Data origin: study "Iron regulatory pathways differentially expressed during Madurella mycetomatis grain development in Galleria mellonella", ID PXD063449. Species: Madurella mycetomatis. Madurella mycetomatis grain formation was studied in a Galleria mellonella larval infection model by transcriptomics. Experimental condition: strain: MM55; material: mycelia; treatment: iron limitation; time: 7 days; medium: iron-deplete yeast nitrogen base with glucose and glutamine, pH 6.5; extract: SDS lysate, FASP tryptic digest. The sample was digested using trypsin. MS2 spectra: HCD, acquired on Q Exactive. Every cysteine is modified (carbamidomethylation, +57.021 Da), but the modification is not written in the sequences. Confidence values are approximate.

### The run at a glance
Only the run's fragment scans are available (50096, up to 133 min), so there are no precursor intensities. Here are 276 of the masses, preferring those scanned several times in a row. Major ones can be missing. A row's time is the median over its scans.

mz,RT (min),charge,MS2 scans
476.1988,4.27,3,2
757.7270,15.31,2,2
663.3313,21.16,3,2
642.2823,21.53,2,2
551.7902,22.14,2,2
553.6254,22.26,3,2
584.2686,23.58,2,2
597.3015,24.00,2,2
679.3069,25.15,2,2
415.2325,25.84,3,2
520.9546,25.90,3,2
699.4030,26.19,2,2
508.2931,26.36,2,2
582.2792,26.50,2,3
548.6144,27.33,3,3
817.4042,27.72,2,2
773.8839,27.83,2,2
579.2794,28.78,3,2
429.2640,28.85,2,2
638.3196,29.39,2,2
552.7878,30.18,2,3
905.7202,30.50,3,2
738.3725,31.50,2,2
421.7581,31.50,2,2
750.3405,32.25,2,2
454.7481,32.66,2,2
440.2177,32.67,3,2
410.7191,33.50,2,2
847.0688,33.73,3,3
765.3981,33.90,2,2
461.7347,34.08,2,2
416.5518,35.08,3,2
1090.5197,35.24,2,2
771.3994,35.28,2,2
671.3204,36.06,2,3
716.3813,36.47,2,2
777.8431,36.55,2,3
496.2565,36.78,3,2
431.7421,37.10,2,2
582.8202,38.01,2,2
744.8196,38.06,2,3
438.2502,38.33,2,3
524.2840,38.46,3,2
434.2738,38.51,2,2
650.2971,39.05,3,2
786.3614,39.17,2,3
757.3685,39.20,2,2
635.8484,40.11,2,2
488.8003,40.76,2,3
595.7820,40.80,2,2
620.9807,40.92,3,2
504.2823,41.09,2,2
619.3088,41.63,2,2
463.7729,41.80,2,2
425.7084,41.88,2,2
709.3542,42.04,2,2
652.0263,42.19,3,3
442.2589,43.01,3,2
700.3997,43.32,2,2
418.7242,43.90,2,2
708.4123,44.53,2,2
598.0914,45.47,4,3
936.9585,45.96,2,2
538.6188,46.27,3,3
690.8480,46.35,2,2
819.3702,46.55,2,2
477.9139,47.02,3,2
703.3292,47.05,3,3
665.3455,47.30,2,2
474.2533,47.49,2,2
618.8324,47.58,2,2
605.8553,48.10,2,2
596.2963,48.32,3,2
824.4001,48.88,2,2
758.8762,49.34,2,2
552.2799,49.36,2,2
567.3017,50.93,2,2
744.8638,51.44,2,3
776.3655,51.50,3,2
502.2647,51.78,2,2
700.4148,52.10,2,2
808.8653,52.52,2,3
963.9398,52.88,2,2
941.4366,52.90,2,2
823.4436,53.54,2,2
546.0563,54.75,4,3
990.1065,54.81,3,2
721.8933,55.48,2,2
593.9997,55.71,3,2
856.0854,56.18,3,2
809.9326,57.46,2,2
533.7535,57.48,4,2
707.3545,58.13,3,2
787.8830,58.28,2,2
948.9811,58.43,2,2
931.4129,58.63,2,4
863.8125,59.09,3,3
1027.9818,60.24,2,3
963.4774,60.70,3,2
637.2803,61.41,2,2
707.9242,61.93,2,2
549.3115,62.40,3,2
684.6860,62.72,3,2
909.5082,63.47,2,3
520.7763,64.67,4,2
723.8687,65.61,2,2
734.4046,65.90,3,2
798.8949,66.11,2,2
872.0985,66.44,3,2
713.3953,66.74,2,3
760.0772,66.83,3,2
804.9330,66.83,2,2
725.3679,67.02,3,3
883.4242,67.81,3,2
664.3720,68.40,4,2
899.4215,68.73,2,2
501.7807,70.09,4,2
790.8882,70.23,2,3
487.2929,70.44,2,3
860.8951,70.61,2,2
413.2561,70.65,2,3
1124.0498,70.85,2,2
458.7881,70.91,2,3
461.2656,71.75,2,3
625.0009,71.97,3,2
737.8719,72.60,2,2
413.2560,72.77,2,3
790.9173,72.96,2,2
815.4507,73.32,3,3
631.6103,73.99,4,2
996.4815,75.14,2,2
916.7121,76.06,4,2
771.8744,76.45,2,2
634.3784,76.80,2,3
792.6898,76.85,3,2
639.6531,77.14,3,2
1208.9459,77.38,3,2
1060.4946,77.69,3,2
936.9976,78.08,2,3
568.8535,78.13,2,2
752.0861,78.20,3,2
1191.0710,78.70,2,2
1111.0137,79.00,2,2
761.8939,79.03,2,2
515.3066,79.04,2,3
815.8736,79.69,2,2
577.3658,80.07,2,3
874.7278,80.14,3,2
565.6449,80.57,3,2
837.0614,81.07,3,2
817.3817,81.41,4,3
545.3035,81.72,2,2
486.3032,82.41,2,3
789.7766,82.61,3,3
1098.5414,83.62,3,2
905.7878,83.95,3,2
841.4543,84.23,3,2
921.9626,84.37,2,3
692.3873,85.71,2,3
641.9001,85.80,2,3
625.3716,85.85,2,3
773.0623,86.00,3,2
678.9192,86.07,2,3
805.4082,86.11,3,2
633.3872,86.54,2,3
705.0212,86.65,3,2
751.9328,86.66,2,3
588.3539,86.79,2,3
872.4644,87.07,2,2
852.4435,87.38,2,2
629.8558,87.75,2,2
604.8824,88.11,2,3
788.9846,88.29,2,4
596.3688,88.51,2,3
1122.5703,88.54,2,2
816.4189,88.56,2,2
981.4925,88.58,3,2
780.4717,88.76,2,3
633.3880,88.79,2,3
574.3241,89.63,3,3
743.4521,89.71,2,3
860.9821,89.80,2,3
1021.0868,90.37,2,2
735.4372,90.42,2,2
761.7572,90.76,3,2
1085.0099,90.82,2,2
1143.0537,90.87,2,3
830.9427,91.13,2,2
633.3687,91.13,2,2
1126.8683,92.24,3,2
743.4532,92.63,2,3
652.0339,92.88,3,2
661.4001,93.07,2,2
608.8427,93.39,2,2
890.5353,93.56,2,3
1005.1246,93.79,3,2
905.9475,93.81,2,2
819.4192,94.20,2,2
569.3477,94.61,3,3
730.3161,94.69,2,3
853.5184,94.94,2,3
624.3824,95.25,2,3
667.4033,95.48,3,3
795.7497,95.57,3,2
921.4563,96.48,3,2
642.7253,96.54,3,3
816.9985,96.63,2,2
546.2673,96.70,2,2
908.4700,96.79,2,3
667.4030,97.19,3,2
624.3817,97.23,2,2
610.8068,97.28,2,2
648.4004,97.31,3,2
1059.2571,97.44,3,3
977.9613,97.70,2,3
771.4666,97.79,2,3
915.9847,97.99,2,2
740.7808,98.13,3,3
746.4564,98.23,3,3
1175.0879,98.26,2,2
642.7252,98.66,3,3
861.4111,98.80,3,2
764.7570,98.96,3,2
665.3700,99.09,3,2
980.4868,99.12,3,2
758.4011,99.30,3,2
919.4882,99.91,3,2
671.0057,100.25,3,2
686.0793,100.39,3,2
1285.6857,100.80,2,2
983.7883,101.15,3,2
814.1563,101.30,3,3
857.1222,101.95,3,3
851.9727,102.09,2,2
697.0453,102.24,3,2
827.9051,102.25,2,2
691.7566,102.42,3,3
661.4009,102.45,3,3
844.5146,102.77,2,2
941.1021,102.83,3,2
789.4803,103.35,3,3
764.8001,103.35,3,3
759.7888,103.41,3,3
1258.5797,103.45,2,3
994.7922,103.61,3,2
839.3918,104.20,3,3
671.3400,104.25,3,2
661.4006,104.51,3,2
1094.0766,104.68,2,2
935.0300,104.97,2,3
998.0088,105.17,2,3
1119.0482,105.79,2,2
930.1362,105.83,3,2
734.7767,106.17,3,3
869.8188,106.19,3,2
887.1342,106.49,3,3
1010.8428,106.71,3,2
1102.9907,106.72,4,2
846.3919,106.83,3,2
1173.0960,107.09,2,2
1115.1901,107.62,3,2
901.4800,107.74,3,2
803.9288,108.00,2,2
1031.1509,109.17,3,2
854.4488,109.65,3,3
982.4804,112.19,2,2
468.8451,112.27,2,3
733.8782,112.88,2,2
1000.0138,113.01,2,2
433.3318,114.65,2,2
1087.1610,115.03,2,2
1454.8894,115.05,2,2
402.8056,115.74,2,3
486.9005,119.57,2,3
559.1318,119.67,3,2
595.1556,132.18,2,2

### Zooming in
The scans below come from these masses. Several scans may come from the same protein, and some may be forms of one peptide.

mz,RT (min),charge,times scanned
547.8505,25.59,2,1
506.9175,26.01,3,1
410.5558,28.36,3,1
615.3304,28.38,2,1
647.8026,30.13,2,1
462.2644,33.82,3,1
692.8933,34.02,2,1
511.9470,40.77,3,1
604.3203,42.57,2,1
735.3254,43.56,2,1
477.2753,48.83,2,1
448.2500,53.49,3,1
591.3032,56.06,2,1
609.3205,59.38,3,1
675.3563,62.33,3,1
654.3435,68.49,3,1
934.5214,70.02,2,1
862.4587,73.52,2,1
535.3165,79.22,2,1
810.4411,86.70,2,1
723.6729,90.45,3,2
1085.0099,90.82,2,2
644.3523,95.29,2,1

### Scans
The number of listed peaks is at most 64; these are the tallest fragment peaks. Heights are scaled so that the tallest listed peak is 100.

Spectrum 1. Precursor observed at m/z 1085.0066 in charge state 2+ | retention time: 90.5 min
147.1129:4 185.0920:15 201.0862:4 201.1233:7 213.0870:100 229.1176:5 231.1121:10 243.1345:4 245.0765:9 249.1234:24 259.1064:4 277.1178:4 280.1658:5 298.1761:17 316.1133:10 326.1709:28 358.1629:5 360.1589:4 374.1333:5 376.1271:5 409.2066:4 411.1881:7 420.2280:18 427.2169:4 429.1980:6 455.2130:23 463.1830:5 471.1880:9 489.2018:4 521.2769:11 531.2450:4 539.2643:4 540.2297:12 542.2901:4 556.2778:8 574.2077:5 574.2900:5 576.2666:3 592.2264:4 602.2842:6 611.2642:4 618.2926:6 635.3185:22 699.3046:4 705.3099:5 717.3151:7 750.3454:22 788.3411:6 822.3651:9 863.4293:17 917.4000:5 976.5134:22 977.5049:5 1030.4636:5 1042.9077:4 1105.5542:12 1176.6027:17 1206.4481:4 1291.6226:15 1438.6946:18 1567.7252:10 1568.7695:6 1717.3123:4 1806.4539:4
Assignment: EFPDIEFDAELLDNTCLK, 0.99
Source protein: Isocitrate dehydrogenase [NAD] subunit 2, mitochondrial (MMYC01_204388, A0A175W8K1)
Fragment annotation: y1 (147.11), a2 (249.12), b2-H2O (259.11), b2 (277.12), int DAE (316.11), int PDI (326.17), int DIE (358.16), int NTC (376.13), y3 (420.23), int DAEL (429.20), int PDIE (455.21), int EFDA (463.18), b4-H2O (471.19), b4 (489.20), y4 (521.28), a5 (574.29), b5 (602.28), y5-NH3 (618.29), y5 (635.32), y6 (750.35), y7 (863.43), y8 (976.51), y9 (1105.55), y10 (1176.60), y11 (1291.62), y12 (1438.69), y13 (1567.73)

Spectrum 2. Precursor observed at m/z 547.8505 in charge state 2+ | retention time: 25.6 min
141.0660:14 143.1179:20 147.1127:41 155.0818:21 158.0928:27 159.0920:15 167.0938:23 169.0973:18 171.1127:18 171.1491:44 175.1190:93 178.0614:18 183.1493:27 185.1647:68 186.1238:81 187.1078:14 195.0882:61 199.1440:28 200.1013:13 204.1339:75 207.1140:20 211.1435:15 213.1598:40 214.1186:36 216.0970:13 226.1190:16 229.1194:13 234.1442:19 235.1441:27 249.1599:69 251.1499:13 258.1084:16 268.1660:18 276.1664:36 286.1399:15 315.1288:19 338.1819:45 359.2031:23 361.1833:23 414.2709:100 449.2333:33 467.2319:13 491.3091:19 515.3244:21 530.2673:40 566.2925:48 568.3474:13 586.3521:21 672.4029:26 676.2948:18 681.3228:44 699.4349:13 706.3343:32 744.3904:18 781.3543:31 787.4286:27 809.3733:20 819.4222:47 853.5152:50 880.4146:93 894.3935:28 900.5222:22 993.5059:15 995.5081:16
Assignment: LKGPLATPIGK, 0.99
Source protein: Isocitrate dehydrogenase [NAD] subunit 2, mitochondrial (MMYC01_204388, A0A175W8K1)
Fragment annotation: y1 (147.11), y2-H2O (186.12), y2-NH3 (187.11), y2 (204.13), y5-H2O(2+) (249.16), int GPL (268.17), y4 (414.27), y10(2+) (491.31), y5 (515.32), y6-H2O (568.35), y6 (586.35), y7 (699.43), y9 (853.52)

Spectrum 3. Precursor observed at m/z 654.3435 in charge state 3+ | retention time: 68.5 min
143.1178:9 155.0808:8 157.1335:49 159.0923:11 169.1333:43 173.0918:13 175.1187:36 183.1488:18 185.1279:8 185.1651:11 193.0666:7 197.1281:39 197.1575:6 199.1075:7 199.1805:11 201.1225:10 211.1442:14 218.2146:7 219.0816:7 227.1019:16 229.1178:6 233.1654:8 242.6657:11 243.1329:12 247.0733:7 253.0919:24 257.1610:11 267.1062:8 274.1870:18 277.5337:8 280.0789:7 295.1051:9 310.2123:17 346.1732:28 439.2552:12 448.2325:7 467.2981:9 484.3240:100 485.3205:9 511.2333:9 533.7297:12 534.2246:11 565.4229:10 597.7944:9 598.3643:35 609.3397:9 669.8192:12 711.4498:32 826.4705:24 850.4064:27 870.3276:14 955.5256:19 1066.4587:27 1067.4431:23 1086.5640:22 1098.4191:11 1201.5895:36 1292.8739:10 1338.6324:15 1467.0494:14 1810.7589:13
Assignment: AIPVLEHDMEDLNPLVR, 0.99
Source protein: AP complex subunit beta (MMYC01_205684, A0A175W4I2)
Fragment annotation: a2 (157.13), int PV-CO (169.13), y1 (175.12), int IP-CO (183.15), b2 (185.13), int PV (197.13), int DL-CO (201.12), int IP (211.14), int DM-CO (219.08), int DL (229.12), y4(2+) (242.67), int LE (243.13), int DM (247.07), int HD (253.09), y2-NH3 (257.16), int EH (267.11), y2 (274.19), int IPV (310.21), int PVLE (439.26), y4-NH3 (467.30), y4 (484.32), y5 (598.36), y11(2+) (669.82), y6 (711.45), y7 (826.47), y8 (955.53), y9 (1086.56), y10 (1201.59), y11 (1338.63)

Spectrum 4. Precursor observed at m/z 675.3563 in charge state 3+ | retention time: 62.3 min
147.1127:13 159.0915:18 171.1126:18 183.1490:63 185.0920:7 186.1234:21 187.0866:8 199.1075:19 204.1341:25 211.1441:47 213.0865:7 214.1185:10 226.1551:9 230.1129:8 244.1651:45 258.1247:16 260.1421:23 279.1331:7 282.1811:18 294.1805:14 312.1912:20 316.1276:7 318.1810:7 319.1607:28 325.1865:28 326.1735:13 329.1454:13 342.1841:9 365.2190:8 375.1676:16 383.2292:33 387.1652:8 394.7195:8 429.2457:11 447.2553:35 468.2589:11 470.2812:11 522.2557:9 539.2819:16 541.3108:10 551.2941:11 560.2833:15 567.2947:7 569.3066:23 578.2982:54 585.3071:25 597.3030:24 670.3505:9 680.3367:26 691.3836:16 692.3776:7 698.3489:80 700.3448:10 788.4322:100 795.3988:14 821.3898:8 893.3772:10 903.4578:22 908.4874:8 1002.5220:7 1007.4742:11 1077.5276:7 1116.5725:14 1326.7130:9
Assignment: TPIAWEPINVDPIMKDGK, 0.98
Source protein: Isocitrate dehydrogenase [NAD] subunit 2, mitochondrial (MMYC01_204388, A0A175W8K1)
Fragment annotation: y1 (147.11), imm. W (159.09), a2 (171.11), int PI-CO (183.15), int DP-CO (185.09), y2-H2O (186.12), b2 (199.11), y2 (204.13), int PI (211.14), int DP (213.09), int NV (214.12), int AW (258.12), int MK (260.14), int PIA (282.18), b3-H2O (294.18), b3 (312.19), int WE (316.13), y3 (319.16), int PIN (325.19), int NVD (329.15), int PIM (342.18), b4-H2O (365.22), int MKD (375.17), b4 (383.23), int AWE (387.17), y7(2+) (394.72), y4-H2O (429.25), y4 (447.26), int PIAW (468.26), int PIMK (470.28), int PINVD (539.28), a5 (541.31), b5-H2O (551.29), y5-H2O (560.28), b5 (569.31), y5 (578.30), int PIMKD (585.31), int PIAWE (597.30), a6 (670.35), b6-H2O (680.34), y6 (691.38), b6 (698.35), y7 (788.43), b7 (795.40), y8 (903.46), b8 (908.49), y9 (1002.52), y10 (1116.57), y12 (1326.71)

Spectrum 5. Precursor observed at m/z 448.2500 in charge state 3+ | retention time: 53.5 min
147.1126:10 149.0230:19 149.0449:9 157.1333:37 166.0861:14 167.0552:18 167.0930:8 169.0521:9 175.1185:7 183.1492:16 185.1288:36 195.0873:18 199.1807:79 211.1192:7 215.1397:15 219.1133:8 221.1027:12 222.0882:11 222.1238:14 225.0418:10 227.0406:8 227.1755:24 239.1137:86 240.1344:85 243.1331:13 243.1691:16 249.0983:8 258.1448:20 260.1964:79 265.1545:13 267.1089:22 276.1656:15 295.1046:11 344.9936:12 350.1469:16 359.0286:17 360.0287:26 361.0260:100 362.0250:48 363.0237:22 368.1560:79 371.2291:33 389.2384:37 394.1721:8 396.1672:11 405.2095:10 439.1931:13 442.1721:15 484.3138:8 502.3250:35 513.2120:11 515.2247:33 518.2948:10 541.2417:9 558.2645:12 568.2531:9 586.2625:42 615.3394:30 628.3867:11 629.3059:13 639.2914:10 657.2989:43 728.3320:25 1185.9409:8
Assignment: THEFAAAIIEKL, 0.99
Source protein: Isocitrate dehydrogenase [NAD] subunit 2, mitochondrial (MMYC01_204388, A0A175W8K1)
Fragment annotation: a2 (211.12), b2-H2O (221.10), b2 (239.11), y2-NH3 (243.17), y2 (260.20), b3-H2O (350.15), b3 (368.16), y3-H2O (371.23), y3 (389.24), y4-H2O (484.31), y4 (502.33), b4 (515.22), a5 (558.26), b5-H2O (568.25), b5 (586.26), a6 (629.31), b6-H2O (639.29), b6 (657.30), b7 (728.33)

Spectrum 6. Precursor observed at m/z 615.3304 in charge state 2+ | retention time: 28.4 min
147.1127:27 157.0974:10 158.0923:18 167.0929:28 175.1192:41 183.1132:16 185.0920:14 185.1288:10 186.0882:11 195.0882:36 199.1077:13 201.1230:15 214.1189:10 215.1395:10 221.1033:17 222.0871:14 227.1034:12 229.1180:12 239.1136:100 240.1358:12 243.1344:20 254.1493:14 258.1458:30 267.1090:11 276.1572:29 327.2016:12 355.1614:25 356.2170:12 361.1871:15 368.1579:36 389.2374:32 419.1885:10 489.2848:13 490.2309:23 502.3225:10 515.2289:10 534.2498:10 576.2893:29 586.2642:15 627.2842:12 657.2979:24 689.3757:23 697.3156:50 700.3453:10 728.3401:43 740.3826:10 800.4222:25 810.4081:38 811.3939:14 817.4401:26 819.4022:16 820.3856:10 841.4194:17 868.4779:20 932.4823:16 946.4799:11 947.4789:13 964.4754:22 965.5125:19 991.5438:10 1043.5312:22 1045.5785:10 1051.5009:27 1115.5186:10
Against scan 5, the neutral mass is about 113.08 Da lighter. The peaks in common include scan 5's b2, b3, b4, b5, b6 and b7. Moved by the same mass: that scan's y2 to 147.11 (y1 here), y3 to 276.16 (y2 here), y4 to 389.24 (y3 here).
Assignment: THEFAAAIIEK, 0.99
Source protein: Isocitrate dehydrogenase [NAD] subunit 2, mitochondrial (MMYC01_204388, A0A175W8K1)
Fragment annotation: y1 (147.11), int AAA (214.12), b2-H2O (221.10), b2 (239.11), y2-H2O (258.15), y2 (276.16), int AAAI (327.20), int IIE (356.22), int FAAA (361.19), b3 (368.16), y3 (389.24), y4 (502.32), b4 (515.23), b5 (586.26), b6 (657.30), a7 (700.35), b7 (728.34), b8 (841.42), y9 (991.54)

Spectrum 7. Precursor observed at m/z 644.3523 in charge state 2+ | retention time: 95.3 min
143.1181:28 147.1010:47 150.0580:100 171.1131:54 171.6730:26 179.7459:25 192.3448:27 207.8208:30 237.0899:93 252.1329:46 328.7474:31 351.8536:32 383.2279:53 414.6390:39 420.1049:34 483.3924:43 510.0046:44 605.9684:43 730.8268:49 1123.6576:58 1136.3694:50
Assignment: GLANPTALLLSSM, 0.65
Source protein: Isocitrate dehydrogenase [NAD] subunit 2, mitochondrial (MMYC01_204388, A0A175W8K1), if the peptide is right
Fragment annotation: a2 (143.12), y1 (150.06), b2 (171.11), y2 (237.09), int PTAL (383.23)

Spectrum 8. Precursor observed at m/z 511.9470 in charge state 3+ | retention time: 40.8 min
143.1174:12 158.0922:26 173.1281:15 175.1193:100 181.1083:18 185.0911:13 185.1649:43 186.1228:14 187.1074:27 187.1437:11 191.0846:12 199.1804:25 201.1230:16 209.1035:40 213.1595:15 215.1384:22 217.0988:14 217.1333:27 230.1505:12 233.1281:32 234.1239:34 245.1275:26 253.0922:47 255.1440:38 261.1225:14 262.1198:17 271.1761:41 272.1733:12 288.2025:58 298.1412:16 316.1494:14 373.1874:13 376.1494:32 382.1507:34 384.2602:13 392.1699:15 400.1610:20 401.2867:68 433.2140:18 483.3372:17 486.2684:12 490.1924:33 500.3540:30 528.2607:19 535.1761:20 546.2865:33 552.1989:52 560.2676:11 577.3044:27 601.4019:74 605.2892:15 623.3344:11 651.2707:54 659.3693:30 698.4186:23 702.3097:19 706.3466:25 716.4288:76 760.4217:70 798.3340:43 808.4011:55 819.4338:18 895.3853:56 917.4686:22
Assignment: KTPYDNVDTVLIR, 0.99
Source protein: Isocitrate dehydrogenase [NAD] subunit 2, mitochondrial (MMYC01_204388, A0A175W8K1)
Fragment annotation: y1-NH3 (158.09), y1 (175.12), b2 (230.15), y2-NH3 (271.18), y2 (288.20), int VDT-H2O (298.14), int VDT (316.15), int PYD (376.15), y3-NH3 (384.26), y3 (401.29), int PYDN (490.19), y4 (500.35), y5 (601.40), b5 (605.29), y6-H2O (698.42), b6-NH3 (702.31), y6 (716.43)

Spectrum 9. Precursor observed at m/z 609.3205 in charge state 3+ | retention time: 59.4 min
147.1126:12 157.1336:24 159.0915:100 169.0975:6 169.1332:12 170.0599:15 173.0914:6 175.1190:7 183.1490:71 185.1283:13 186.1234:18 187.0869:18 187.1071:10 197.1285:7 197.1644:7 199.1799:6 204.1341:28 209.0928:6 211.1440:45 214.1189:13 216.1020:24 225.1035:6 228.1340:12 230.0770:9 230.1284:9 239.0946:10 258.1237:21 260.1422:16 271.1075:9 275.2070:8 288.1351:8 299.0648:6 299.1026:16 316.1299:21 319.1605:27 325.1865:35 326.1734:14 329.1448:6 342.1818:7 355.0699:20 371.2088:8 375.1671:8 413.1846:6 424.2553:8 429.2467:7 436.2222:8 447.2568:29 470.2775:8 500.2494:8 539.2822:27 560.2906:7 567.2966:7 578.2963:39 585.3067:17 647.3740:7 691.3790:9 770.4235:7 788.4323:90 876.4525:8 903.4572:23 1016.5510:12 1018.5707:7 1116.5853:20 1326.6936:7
Relative to scan 4, this peptide measures about 198.11 Da lighter. Recurring here: that scan's y1, y2, y3, y4, y5, y6, y7 and y8. Moved by the same mass: scan 4's b4 to 185.13 (b2 here), b5 to 371.21 (b3 here), b6 to 500.25 (b4 here).
Assignment: IAWEPINVDPIMKDGK, 0.99
Source protein: Isocitrate dehydrogenase [NAD] subunit 2, mitochondrial (MMYC01_204388, A0A175W8K1)
Fragment annotation: y1 (147.11), a2 (157.13), imm. W (159.09), int PI-CO (183.15), b2 (185.13), y2-H2O (186.12), y2-NH3 (187.11), y2 (204.13), int PI (211.14), int NV (214.12), int IN (228.13), int AW-CO (230.13), int AW (258.12), int MK (260.14), int WE-CO (288.14), int WE (316.13), y3 (319.16), int PIN (325.19), int DPI (326.17), int NVD (329.14), int PIM (342.18), b3 (371.21), int MKD (375.17), int WEP (413.18), int PINV (424.26), y4-H2O (429.25), y4 (447.26), int PIMK (470.28), b4 (500.25), int PINVD (539.28), y5-H2O (560.29), y5 (578.30), int PIMKD (585.31), y6 (691.38), y7-H2O (770.42), y7 (788.43), y8 (903.46)

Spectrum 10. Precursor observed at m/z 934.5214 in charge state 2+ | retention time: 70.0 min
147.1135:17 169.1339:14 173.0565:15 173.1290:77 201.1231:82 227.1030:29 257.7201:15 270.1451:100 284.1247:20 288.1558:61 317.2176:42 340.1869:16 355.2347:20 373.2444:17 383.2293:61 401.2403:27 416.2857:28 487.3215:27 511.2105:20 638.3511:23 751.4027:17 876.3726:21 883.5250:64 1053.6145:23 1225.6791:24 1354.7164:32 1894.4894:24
Assignment: TVSLIEGDGIGPEIAVAVK, 0.99
Source protein: Isocitrate dehydrogenase [NAD] subunit 2, mitochondrial (MMYC01_204388, A0A175W8K1)
Fragment annotation: y1 (147.11), int GD (173.06), a2 (173.13), b2 (201.12), int PE (227.10), b3-H2O (270.15), int GPE (284.12), b3 (288.16), y3 (317.22), int PEI (340.19), int IAVA (355.23), a4 (373.24), b4-H2O (383.23), b4 (401.24), y4 (416.29), y5 (487.32), y9 (883.53), y11 (1053.61), y13 (1225.68), y14 (1354.72)

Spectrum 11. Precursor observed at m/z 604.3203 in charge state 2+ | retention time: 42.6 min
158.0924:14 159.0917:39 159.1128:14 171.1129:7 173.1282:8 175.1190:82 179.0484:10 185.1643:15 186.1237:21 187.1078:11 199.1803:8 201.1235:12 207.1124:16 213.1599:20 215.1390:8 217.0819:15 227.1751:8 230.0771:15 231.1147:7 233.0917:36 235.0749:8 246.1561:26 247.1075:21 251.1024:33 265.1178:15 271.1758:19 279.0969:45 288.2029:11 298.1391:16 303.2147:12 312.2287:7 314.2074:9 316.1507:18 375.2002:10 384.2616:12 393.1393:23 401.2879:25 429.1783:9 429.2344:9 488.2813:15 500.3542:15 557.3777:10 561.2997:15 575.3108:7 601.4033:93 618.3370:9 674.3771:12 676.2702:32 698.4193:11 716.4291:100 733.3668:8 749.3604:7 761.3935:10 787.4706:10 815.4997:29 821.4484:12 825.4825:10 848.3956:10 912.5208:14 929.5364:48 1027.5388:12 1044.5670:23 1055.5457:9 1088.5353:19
Compared with scan 8, the neutral mass is about 326.19 Da lighter. The peaks in common include that scan's y1, y2, y3, y4, y5 and y6. Moved by the same mass: scan 8's b5 to 279.10 (b2 here).
Assignment: YDNVDTVLIR, 0.99
Source protein: Isocitrate dehydrogenase [NAD] subunit 2, mitochondrial (MMYC01_204388, A0A175W8K1)
Fragment annotation: y1-NH3 (158.09), int TV-CO (173.13), y1 (175.12), int VL-CO (185.16), int LI-CO (199.18), int TV (201.12), int VL (213.16), int DT (217.08), int LI (227.18), int DN (230.08), a2 (251.10), y2-NH3 (271.18), b2 (279.10), y2 (288.20), int VDT-H2O (298.14), int TVL (314.21), int VDT (316.15), y3-NH3 (384.26), b3 (393.14), y3 (401.29), int DTVL (429.23), y4 (500.35), y5 (601.40), y6-H2O (698.42), y6 (716.43), y7 (815.50), y8-NH3 (912.52), y8 (929.54), y9-NH3 (1027.54), y9 (1044.57)

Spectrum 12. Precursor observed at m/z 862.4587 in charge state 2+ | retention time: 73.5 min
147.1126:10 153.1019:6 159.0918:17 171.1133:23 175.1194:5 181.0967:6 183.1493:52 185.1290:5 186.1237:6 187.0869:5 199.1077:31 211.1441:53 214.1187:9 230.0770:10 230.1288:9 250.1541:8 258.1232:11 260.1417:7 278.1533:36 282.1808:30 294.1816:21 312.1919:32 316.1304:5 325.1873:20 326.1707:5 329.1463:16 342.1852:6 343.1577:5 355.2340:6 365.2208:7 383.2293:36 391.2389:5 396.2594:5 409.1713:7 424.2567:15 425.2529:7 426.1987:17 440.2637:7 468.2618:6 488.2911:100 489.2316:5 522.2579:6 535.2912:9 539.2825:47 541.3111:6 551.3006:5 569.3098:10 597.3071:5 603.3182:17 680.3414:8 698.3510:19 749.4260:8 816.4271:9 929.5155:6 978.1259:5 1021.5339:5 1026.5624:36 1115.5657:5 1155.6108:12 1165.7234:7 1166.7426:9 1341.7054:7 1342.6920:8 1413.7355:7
Compared with scan 4, this peptide measures about 300.14 Da lighter. Recurring here: scan 4's b2, b3, b4, b5, b6 and y1. Shifted by that mass: scan 4's y5 to 278.15 (y2 here), y6 to 391.24 (y3 here), y7 to 488.29 (y4 here), y8 to 603.32 (y5 here), y10 to 816.43 (y7 here).
Assignment: TPIAWEPINVDPIMK, 0.99
Source protein: Isocitrate dehydrogenase [NAD] subunit 2, mitochondrial (MMYC01_204388, A0A175W8K1)
Fragment annotation: y1 (147.11), imm. W (159.09), a2 (171.11), b2-H2O (181.10), int PI-CO (183.15), int IA (185.13), int NV-CO (186.12), b2 (199.11), int PI (211.14), int NV (214.12), int AW-CO (230.13), int AW (258.12), y2-H2O (260.14), y2 (278.15), int PIA (282.18), b3-H2O (294.18), b3 (312.19), int WE (316.13), int PIN (325.19), int DPI (326.17), int NVD (329.15), int PIM (342.19), a4 (355.23), b4-H2O (365.22), b4 (383.23), y3 (391.24), int PINV (424.26), int NVDP (426.20), int PIAW (468.26), y4 (488.29), int PINVD (539.28), a5 (541.31), b5-H2O (551.30), b5 (569.31), int PIAWE (597.31), y5 (603.32), b6-H2O (680.34), b6 (698.35), y7 (816.43), y8 (929.52), y9 (1026.56), y10 (1155.61)

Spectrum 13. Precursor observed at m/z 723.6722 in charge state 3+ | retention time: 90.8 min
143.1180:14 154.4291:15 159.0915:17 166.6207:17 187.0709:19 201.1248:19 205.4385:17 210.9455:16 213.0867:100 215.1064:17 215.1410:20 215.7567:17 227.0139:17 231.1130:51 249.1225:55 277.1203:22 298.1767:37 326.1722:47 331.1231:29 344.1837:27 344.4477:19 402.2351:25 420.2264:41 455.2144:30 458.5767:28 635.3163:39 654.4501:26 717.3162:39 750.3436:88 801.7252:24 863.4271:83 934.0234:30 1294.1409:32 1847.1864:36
Same neutral mass as scan 1, in a different charge state and at about the same time. Shared peaks include scan 1's b2, y3, y5, y6 and y7.
Assignment: EFPDIEFDAELLDNTCLK, 0.90
Source protein: Isocitrate dehydrogenase [NAD] subunit 2, mitochondrial (MMYC01_204388, A0A175W8K1)
Fragment annotation: a2 (249.12), b2 (277.12), int PDI (326.17), int DNT (331.12), y3 (420.23), int PDIE (455.21), y5 (635.32), y6 (750.34), y7 (863.43)

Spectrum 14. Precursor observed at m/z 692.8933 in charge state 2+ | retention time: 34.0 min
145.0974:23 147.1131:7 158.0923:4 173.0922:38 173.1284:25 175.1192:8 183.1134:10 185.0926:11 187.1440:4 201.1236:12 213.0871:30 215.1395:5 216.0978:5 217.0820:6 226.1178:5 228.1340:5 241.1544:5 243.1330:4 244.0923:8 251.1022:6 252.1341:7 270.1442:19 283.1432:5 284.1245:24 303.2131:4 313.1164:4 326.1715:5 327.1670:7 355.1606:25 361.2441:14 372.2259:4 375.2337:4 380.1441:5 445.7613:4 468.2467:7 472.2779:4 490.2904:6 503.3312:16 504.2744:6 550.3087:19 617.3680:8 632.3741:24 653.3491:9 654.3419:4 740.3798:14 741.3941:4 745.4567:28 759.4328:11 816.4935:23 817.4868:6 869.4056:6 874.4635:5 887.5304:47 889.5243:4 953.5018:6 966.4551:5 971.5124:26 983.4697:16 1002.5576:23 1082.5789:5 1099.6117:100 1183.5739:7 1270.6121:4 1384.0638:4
Assignment: TAIPDAAIESIRK, 0.99
Source protein: Isocitrate dehydrogenase [NAD] subunit 2, mitochondrial (MMYC01_204388, A0A175W8K1)
Fragment annotation: a2 (145.10), y1 (147.11), b2 (173.09), int PD-CO (185.09), int PD (213.09), int IE-CO (215.14), int ES (217.08), int IE (243.13), int PDA (284.12), y2 (303.21), int IPD (326.17), int PDAA (355.16), int PDAAI (468.25), y4 (503.33), y10(2+) (550.31), y5 (632.37), y6 (745.46), y7 (816.49), y8 (887.53), y9 (1002.56), b11 (1082.58), y10 (1099.61)
Probable second peptide in the scan: ISSLNESYETLK [z=2] - b2 (201.12), y3 (361.24), y4 (490.29), y5 (653.35), y6 (740.38), y8 (983.47), y11 (1270.61)

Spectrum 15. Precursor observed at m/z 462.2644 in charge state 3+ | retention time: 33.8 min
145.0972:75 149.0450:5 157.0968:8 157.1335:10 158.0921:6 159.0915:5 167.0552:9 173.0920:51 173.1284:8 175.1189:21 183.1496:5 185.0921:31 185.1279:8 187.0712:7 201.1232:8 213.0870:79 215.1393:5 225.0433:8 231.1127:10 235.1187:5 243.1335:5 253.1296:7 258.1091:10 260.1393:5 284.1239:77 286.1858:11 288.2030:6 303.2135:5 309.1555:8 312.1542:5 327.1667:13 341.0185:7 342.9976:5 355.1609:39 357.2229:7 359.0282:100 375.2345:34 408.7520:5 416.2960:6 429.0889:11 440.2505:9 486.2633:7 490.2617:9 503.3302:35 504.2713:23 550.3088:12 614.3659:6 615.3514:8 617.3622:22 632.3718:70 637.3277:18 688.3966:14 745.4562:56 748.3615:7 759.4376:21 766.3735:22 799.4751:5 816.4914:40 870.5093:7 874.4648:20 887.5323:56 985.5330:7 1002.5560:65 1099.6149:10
Same neutral mass as scan 14, in a different charge state and at about the same time. The peaks in common include scan 14's y4, y5, y6, y7, y8, y9, y10 and y10(2+).
Assignment: TAIPDAAIESIRK, 0.99
Source protein: Isocitrate dehydrogenase [NAD] subunit 2, mitochondrial (MMYC01_204388, A0A175W8K1)
Fragment annotation: a2 (145.10), int AI-CO (157.13), b2 (173.09), int SI-CO (173.13), int PD-CO (185.09), int AI (185.13), int DA (187.07), int SI (201.12), int PD (213.09), int IE-CO (215.14), int IE (243.13), int DAA (258.11), int PDA (284.12), y2-NH3 (286.19), y2 (303.21), int PDAA (355.16), int SIR (357.22), y7(2+) (408.75), y3 (416.30), int ESIR (486.26), y4 (503.33), y10(2+) (550.31), y5-H2O (614.37), y5-NH3 (615.35), y5 (632.37), y6 (745.46), y7 (816.49), y8-NH3 (870.51), y8 (887.53), y9-NH3 (985.53), y9 (1002.56), y10 (1099.61)

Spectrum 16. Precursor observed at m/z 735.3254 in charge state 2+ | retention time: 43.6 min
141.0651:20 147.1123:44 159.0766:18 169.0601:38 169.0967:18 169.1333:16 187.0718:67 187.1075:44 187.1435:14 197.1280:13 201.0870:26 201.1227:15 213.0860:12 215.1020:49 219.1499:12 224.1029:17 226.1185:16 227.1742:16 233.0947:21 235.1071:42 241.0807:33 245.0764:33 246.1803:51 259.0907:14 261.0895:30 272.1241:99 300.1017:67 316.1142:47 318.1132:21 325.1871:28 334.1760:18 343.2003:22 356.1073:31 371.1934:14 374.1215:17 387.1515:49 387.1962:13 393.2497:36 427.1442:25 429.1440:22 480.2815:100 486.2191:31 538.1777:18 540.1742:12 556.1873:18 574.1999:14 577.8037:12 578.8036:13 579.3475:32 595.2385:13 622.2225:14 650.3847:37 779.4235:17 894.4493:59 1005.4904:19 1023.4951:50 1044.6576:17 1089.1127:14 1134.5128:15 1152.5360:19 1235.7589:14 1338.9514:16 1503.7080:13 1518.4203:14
Assignment: EGMEEDEAVSFVK, 0.99
Source protein: Proteasome subunit beta (MMYC01_210150, A0A175VNQ0)
Fragment annotation: y1 (147.11), a2 (159.08), b2-H2O (169.06), int VS-H2O (169.10), b2 (187.07), int VS (187.11), int EA (201.09), int ME-CO (233.09), int SF (235.11), int EE-H2O (241.08), int ED (245.08), y2 (246.18), int EE (259.09), int ME (261.09), b3-H2O (300.10), int DEA (316.11), b3 (318.11), int VSF (334.18), y3 (393.25), b4-H2O (429.14), y4 (480.28), y5 (579.35), y6 (650.38), y7 (779.42), y8 (894.45), y9-H2O (1005.49), y9 (1023.50), y10-H2O (1134.51), y10 (1152.54)

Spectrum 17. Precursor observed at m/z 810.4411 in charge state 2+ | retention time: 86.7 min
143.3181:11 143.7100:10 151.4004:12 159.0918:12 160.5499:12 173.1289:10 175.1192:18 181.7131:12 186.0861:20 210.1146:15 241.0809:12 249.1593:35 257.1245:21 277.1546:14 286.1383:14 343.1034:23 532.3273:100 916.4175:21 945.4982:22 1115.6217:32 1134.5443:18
Assignment: YIDIGINLADPIFR, 0.90
Source protein: Deoxyribonuclease Tat-D (MMYC01_201208, A0A175WFR4)
Fragment annotation: y1 (175.12), a2 (249.16), b2 (277.15), int DIG (286.14), y4 (532.33), y10 (1115.62)

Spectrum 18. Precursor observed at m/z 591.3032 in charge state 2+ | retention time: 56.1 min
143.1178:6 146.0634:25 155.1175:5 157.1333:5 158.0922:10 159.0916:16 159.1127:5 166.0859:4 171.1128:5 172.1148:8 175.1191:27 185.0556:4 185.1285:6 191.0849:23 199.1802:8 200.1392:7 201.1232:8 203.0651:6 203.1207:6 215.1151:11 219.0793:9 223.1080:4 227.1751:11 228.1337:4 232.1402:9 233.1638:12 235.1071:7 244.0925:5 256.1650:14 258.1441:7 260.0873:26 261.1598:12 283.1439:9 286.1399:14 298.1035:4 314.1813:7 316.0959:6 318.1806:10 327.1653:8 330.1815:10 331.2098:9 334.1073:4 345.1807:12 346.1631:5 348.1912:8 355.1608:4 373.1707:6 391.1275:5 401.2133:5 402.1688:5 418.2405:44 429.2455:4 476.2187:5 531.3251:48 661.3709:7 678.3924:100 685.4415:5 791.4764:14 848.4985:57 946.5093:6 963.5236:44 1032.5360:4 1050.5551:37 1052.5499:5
Assignment: MSDGLFLSVGR, 0.99
Source protein: Isocitrate dehydrogenase [NAD] subunit 2, mitochondrial (MMYC01_204388, A0A175W8K1)
Fragment annotation: int GL-CO (143.12), y1-NH3 (158.09), int GL (171.11), y1 (175.12), int SD-H2O (185.06), a2 (191.08), int LS (201.12), int SD (203.07), y2-NH3 (215.12), b2 (219.08), y2 (232.14), int LF-CO (233.16), int SDG (260.09), int LF (261.16), int DGL (286.14), y3-NH3 (314.18), b3-H2O (316.10), int GLF (318.18), int FLS-H2O (330.18), y3 (331.21), b3 (334.11), int FLS (348.19), int SDGL (373.17), b4 (391.13), y4-NH3 (401.21), y4 (418.24), y5 (531.33), y6-NH3 (661.37), y6 (678.39), y7 (791.48), y8 (848.50), y9 (963.52), y10 (1050.56)

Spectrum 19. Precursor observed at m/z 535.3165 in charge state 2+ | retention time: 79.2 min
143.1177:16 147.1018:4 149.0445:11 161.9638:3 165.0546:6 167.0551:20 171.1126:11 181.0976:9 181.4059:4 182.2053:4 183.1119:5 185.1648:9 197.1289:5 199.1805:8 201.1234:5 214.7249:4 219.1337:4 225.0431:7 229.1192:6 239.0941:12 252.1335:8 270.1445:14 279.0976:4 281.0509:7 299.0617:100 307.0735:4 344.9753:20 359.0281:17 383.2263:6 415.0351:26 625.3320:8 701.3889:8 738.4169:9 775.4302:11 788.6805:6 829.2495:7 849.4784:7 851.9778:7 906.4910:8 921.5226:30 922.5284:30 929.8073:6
Assignment: GLANPTALLLS, 0.80
Source protein: Isocitrate dehydrogenase [NAD] subunit 2, mitochondrial (MMYC01_204388, A0A175W8K1), if the peptide is right
Fragment annotation: a2 (143.12), b2 (171.11), y2-H2O (201.12), y2 (219.13), b7 (625.33), b8 (738.42)

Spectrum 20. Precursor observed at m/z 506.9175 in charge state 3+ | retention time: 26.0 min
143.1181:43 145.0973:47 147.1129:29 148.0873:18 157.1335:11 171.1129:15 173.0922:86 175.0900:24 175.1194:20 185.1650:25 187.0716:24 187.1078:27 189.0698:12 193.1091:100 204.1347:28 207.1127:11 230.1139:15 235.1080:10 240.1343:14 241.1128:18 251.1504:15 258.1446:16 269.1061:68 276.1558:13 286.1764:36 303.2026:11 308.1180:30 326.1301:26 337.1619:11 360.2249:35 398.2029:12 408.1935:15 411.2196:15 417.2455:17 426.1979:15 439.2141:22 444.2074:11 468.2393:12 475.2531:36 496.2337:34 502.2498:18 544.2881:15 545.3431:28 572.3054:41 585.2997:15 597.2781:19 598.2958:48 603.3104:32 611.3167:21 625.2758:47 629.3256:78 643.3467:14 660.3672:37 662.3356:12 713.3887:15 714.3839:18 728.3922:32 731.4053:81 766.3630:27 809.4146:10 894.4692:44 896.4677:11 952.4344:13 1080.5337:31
Assignment: HMGLGEYADRIEK, 0.99
Source protein: Isocitrate dehydrogenase [NAD] subunit 2, mitochondrial (MMYC01_204388, A0A175W8K1)
Fragment annotation: y1 (147.11), a2 (241.11), y2-H2O (258.14), b2 (269.11), y2 (276.16), b3-H2O (308.12), b3 (326.13), a4 (411.22), b4 (439.21), a5 (468.24), b5 (496.23), y4 (545.34), a6 (597.28), b6 (625.28), y5-NH3 (643.35), y5 (660.37), y6-H2O (713.39), y6-NH3 (714.38), y6 (731.41), y7 (894.47), y9 (1080.53)

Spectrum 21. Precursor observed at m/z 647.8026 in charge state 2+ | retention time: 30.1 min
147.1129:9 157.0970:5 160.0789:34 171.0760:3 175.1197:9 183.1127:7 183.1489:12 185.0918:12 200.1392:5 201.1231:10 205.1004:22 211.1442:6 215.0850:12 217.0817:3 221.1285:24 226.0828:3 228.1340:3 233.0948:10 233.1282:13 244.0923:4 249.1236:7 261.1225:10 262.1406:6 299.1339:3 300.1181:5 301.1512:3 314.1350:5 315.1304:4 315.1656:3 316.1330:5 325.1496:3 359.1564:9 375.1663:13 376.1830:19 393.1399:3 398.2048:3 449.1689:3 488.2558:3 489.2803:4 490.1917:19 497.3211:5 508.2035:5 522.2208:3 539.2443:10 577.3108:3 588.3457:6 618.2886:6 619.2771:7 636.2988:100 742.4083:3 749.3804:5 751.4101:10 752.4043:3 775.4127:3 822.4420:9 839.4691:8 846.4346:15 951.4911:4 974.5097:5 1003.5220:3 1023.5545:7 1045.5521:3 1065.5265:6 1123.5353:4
Assignment: MTTDPIPYNDK, 0.99
Source protein: Isocitrate dehydrogenase [NAD] subunit 2, mitochondrial (MMYC01_204388, A0A175W8K1)
Fragment annotation: y1 (147.11), int PI-CO (183.15), a2 (205.10), int PI (211.14), b2-H2O (215.09), int TD (217.08), b2 (233.09), int PY-CO (233.13), int PY (261.12), y2 (262.14), int TDP (314.14), b3-H2O (316.13), y3-NH3 (359.16), int PYN (375.17), y3 (376.18), int YND (393.14), b4 (449.17), int PYND (490.19), y4-NH3 (522.22), y4 (539.24), y5-H2O (618.29), y5-NH3 (619.28), y5 (636.30), y6 (749.38), y7 (846.43)
Probable second peptide in the scan: EVNEAYVNISR [z=2] - y1 (175.12), y4 (489.28), y5 (588.35), y6 (751.41), y7 (822.44), y8 (951.49), y9 (1065.53)

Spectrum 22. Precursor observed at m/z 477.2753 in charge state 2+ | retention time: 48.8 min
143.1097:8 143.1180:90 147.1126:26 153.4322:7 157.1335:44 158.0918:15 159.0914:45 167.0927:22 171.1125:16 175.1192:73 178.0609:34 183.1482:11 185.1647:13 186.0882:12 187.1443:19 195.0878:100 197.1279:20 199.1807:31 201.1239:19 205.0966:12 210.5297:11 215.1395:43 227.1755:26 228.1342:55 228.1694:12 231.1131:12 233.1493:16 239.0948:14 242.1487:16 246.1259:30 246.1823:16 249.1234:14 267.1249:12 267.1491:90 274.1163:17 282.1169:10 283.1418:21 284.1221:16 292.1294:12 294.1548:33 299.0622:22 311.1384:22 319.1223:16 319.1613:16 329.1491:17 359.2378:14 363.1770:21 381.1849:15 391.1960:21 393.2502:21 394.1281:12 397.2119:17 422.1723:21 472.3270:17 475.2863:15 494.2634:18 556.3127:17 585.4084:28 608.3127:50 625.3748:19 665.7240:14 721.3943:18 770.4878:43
Assignment: GHVSLNLTL, 0.99
Source protein: Isocitrate dehydrogenase [NAD] subunit 2, mitochondrial (MMYC01_204388, A0A175W8K1)
Fragment annotation: a2 (167.09), b2 (195.09), y2-H2O (215.14), y2 (233.15), b3 (294.15), b4-H2O (363.18), b4 (381.18), b5 (494.26), b6 (608.31), b7 (721.39)

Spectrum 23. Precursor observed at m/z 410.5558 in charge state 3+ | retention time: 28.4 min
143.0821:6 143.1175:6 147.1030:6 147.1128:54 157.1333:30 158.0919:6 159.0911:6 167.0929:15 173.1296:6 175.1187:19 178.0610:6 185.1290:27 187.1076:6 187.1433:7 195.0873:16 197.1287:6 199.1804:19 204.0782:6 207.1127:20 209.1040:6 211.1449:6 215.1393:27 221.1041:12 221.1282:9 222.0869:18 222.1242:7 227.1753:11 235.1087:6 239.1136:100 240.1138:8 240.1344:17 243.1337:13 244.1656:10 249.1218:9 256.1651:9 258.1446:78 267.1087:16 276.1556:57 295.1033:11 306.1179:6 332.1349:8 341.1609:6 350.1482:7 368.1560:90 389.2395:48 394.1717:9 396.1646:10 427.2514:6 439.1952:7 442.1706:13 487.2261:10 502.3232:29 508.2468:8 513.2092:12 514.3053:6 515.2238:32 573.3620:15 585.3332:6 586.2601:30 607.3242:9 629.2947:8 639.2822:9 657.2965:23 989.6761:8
The same neutral mass as scan 6, at another charge and at about the same time. Recurring here: scan 6's b3, b4, b5, b6, y1, y2, y3 and y4.
Assignment: THEFAAAIIEK, 0.99
Source protein: Isocitrate dehydrogenase [NAD] subunit 2, mitochondrial (MMYC01_204388, A0A175W8K1)
Fragment annotation: int AA (143.08), y1 (147.11), int AI-CO (157.13), int AI (185.13), int II-CO (199.18), int IE-CO (215.14), b2-H2O (221.10), int II (227.18), b2 (239.11), int IE (243.13), int AAI (256.17), y2-H2O (258.14), int HE (267.11), y2 (276.16), b3-H2O (350.15), b3 (368.16), y3 (389.24), int AIIE (427.25), a4 (487.23), y4 (502.32), b4 (515.22), y5 (573.36), b5 (586.26), b6-H2O (639.28), b6 (657.30)

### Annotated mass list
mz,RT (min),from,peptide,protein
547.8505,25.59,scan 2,LKGPLATPIGK,"Isocitrate dehydrogenase [NAD] subunit 2, mitochondrial (A0A175W8K1)"
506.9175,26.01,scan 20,HMGLGEYADRIEK,"Isocitrate dehydrogenase [NAD] subunit 2, mitochondrial (A0A175W8K1)"
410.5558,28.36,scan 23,THEFAAAIIEK,"Isocitrate dehydrogenase [NAD] subunit 2, mitochondrial (A0A175W8K1)"
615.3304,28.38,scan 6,THEFAAAIIEK,"Isocitrate dehydrogenase [NAD] subunit 2, mitochondrial (A0A175W8K1)"
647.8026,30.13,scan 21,MTTDPIPYNDK,"Isocitrate dehydrogenase [NAD] subunit 2, mitochondrial (A0A175W8K1)"
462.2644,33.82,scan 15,TAIPDAAIESIRK,"Isocitrate dehydrogenase [NAD] subunit 2, mitochondrial (A0A175W8K1)"
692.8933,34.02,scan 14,TAIPDAAIESIRK,"Isocitrate dehydrogenase [NAD] subunit 2, mitochondrial (A0A175W8K1)"
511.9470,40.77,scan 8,KTPYDNVDTVLIR,"Isocitrate dehydrogenase [NAD] subunit 2, mitochondrial (A0A175W8K1)"
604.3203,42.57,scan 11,YDNVDTVLIR,"Isocitrate dehydrogenase [NAD] subunit 2, mitochondrial (A0A175W8K1)"
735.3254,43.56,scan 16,EGMEEDEAVSFVK,Proteasome subunit beta (A0A175VNQ0)
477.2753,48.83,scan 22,GHVSLNLTL,"Isocitrate dehydrogenase [NAD] subunit 2, mitochondrial (A0A175W8K1)"
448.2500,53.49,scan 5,THEFAAAIIEKL,"Isocitrate dehydrogenase [NAD] subunit 2, mitochondrial (A0A175W8K1)"
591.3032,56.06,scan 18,MSDGLFLSVGR,"Isocitrate dehydrogenase [NAD] subunit 2, mitochondrial (A0A175W8K1)"
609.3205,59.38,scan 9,IAWEPINVDPIMKDGK,"Isocitrate dehydrogenase [NAD] subunit 2, mitochondrial (A0A175W8K1)"
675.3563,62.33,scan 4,TPIAWEPINVDPIMKDGK,"Isocitrate dehydrogenase [NAD] subunit 2, mitochondrial (A0A175W8K1)"
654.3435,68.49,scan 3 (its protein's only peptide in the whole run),AIPVLEHDMEDLNPLVR,AP complex subunit beta (A0A175W4I2) (rests on one peptide)
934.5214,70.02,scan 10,TVSLIEGDGIGPEIAVAVK,"Isocitrate dehydrogenase [NAD] subunit 2, mitochondrial (A0A175W8K1)"
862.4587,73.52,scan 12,TPIAWEPINVDPIMK,"Isocitrate dehydrogenase [NAD] subunit 2, mitochondrial (A0A175W8K1)"
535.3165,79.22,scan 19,GLANPTALLLS (uncertain),"Isocitrate dehydrogenase [NAD] subunit 2, mitochondrial (A0A175W8K1), if the peptide is right"
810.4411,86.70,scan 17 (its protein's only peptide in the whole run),YIDIGINLADPIFR,Deoxyribonuclease Tat-D (A0A175WFR4) (rests on one peptide)
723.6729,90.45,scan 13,EFPDIEFDAELLDNTCLK,"Isocitrate dehydrogenase [NAD] subunit 2, mitochondrial (A0A175W8K1)"
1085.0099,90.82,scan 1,EFPDIEFDAELLDNTCLK,"Isocitrate dehydrogenase [NAD] subunit 2, mitochondrial (A0A175W8K1)"
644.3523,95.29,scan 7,GLANPTALLLSSM (uncertain),"Isocitrate dehydrogenase [NAD] subunit 2, mitochondrial (A0A175W8K1), if the peptide is right"

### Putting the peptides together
- Scans 1, 2, 4, 5, 6, 8, 9, 10, 11, 12, 13, 14, 15, 18, 20, 21, 22 and 23: 15 peptides of Isocitrate dehydrogenase [NAD] subunit 2, mitochondrial (MMYC01_204388, A0A175W8K1). These scans cover residues 54-72, 80-110, 115-134, 154-166, 226-236, 241-269, 338-350 and 372-383 of its 383 residues. Scans 7 and 19 may belong here too.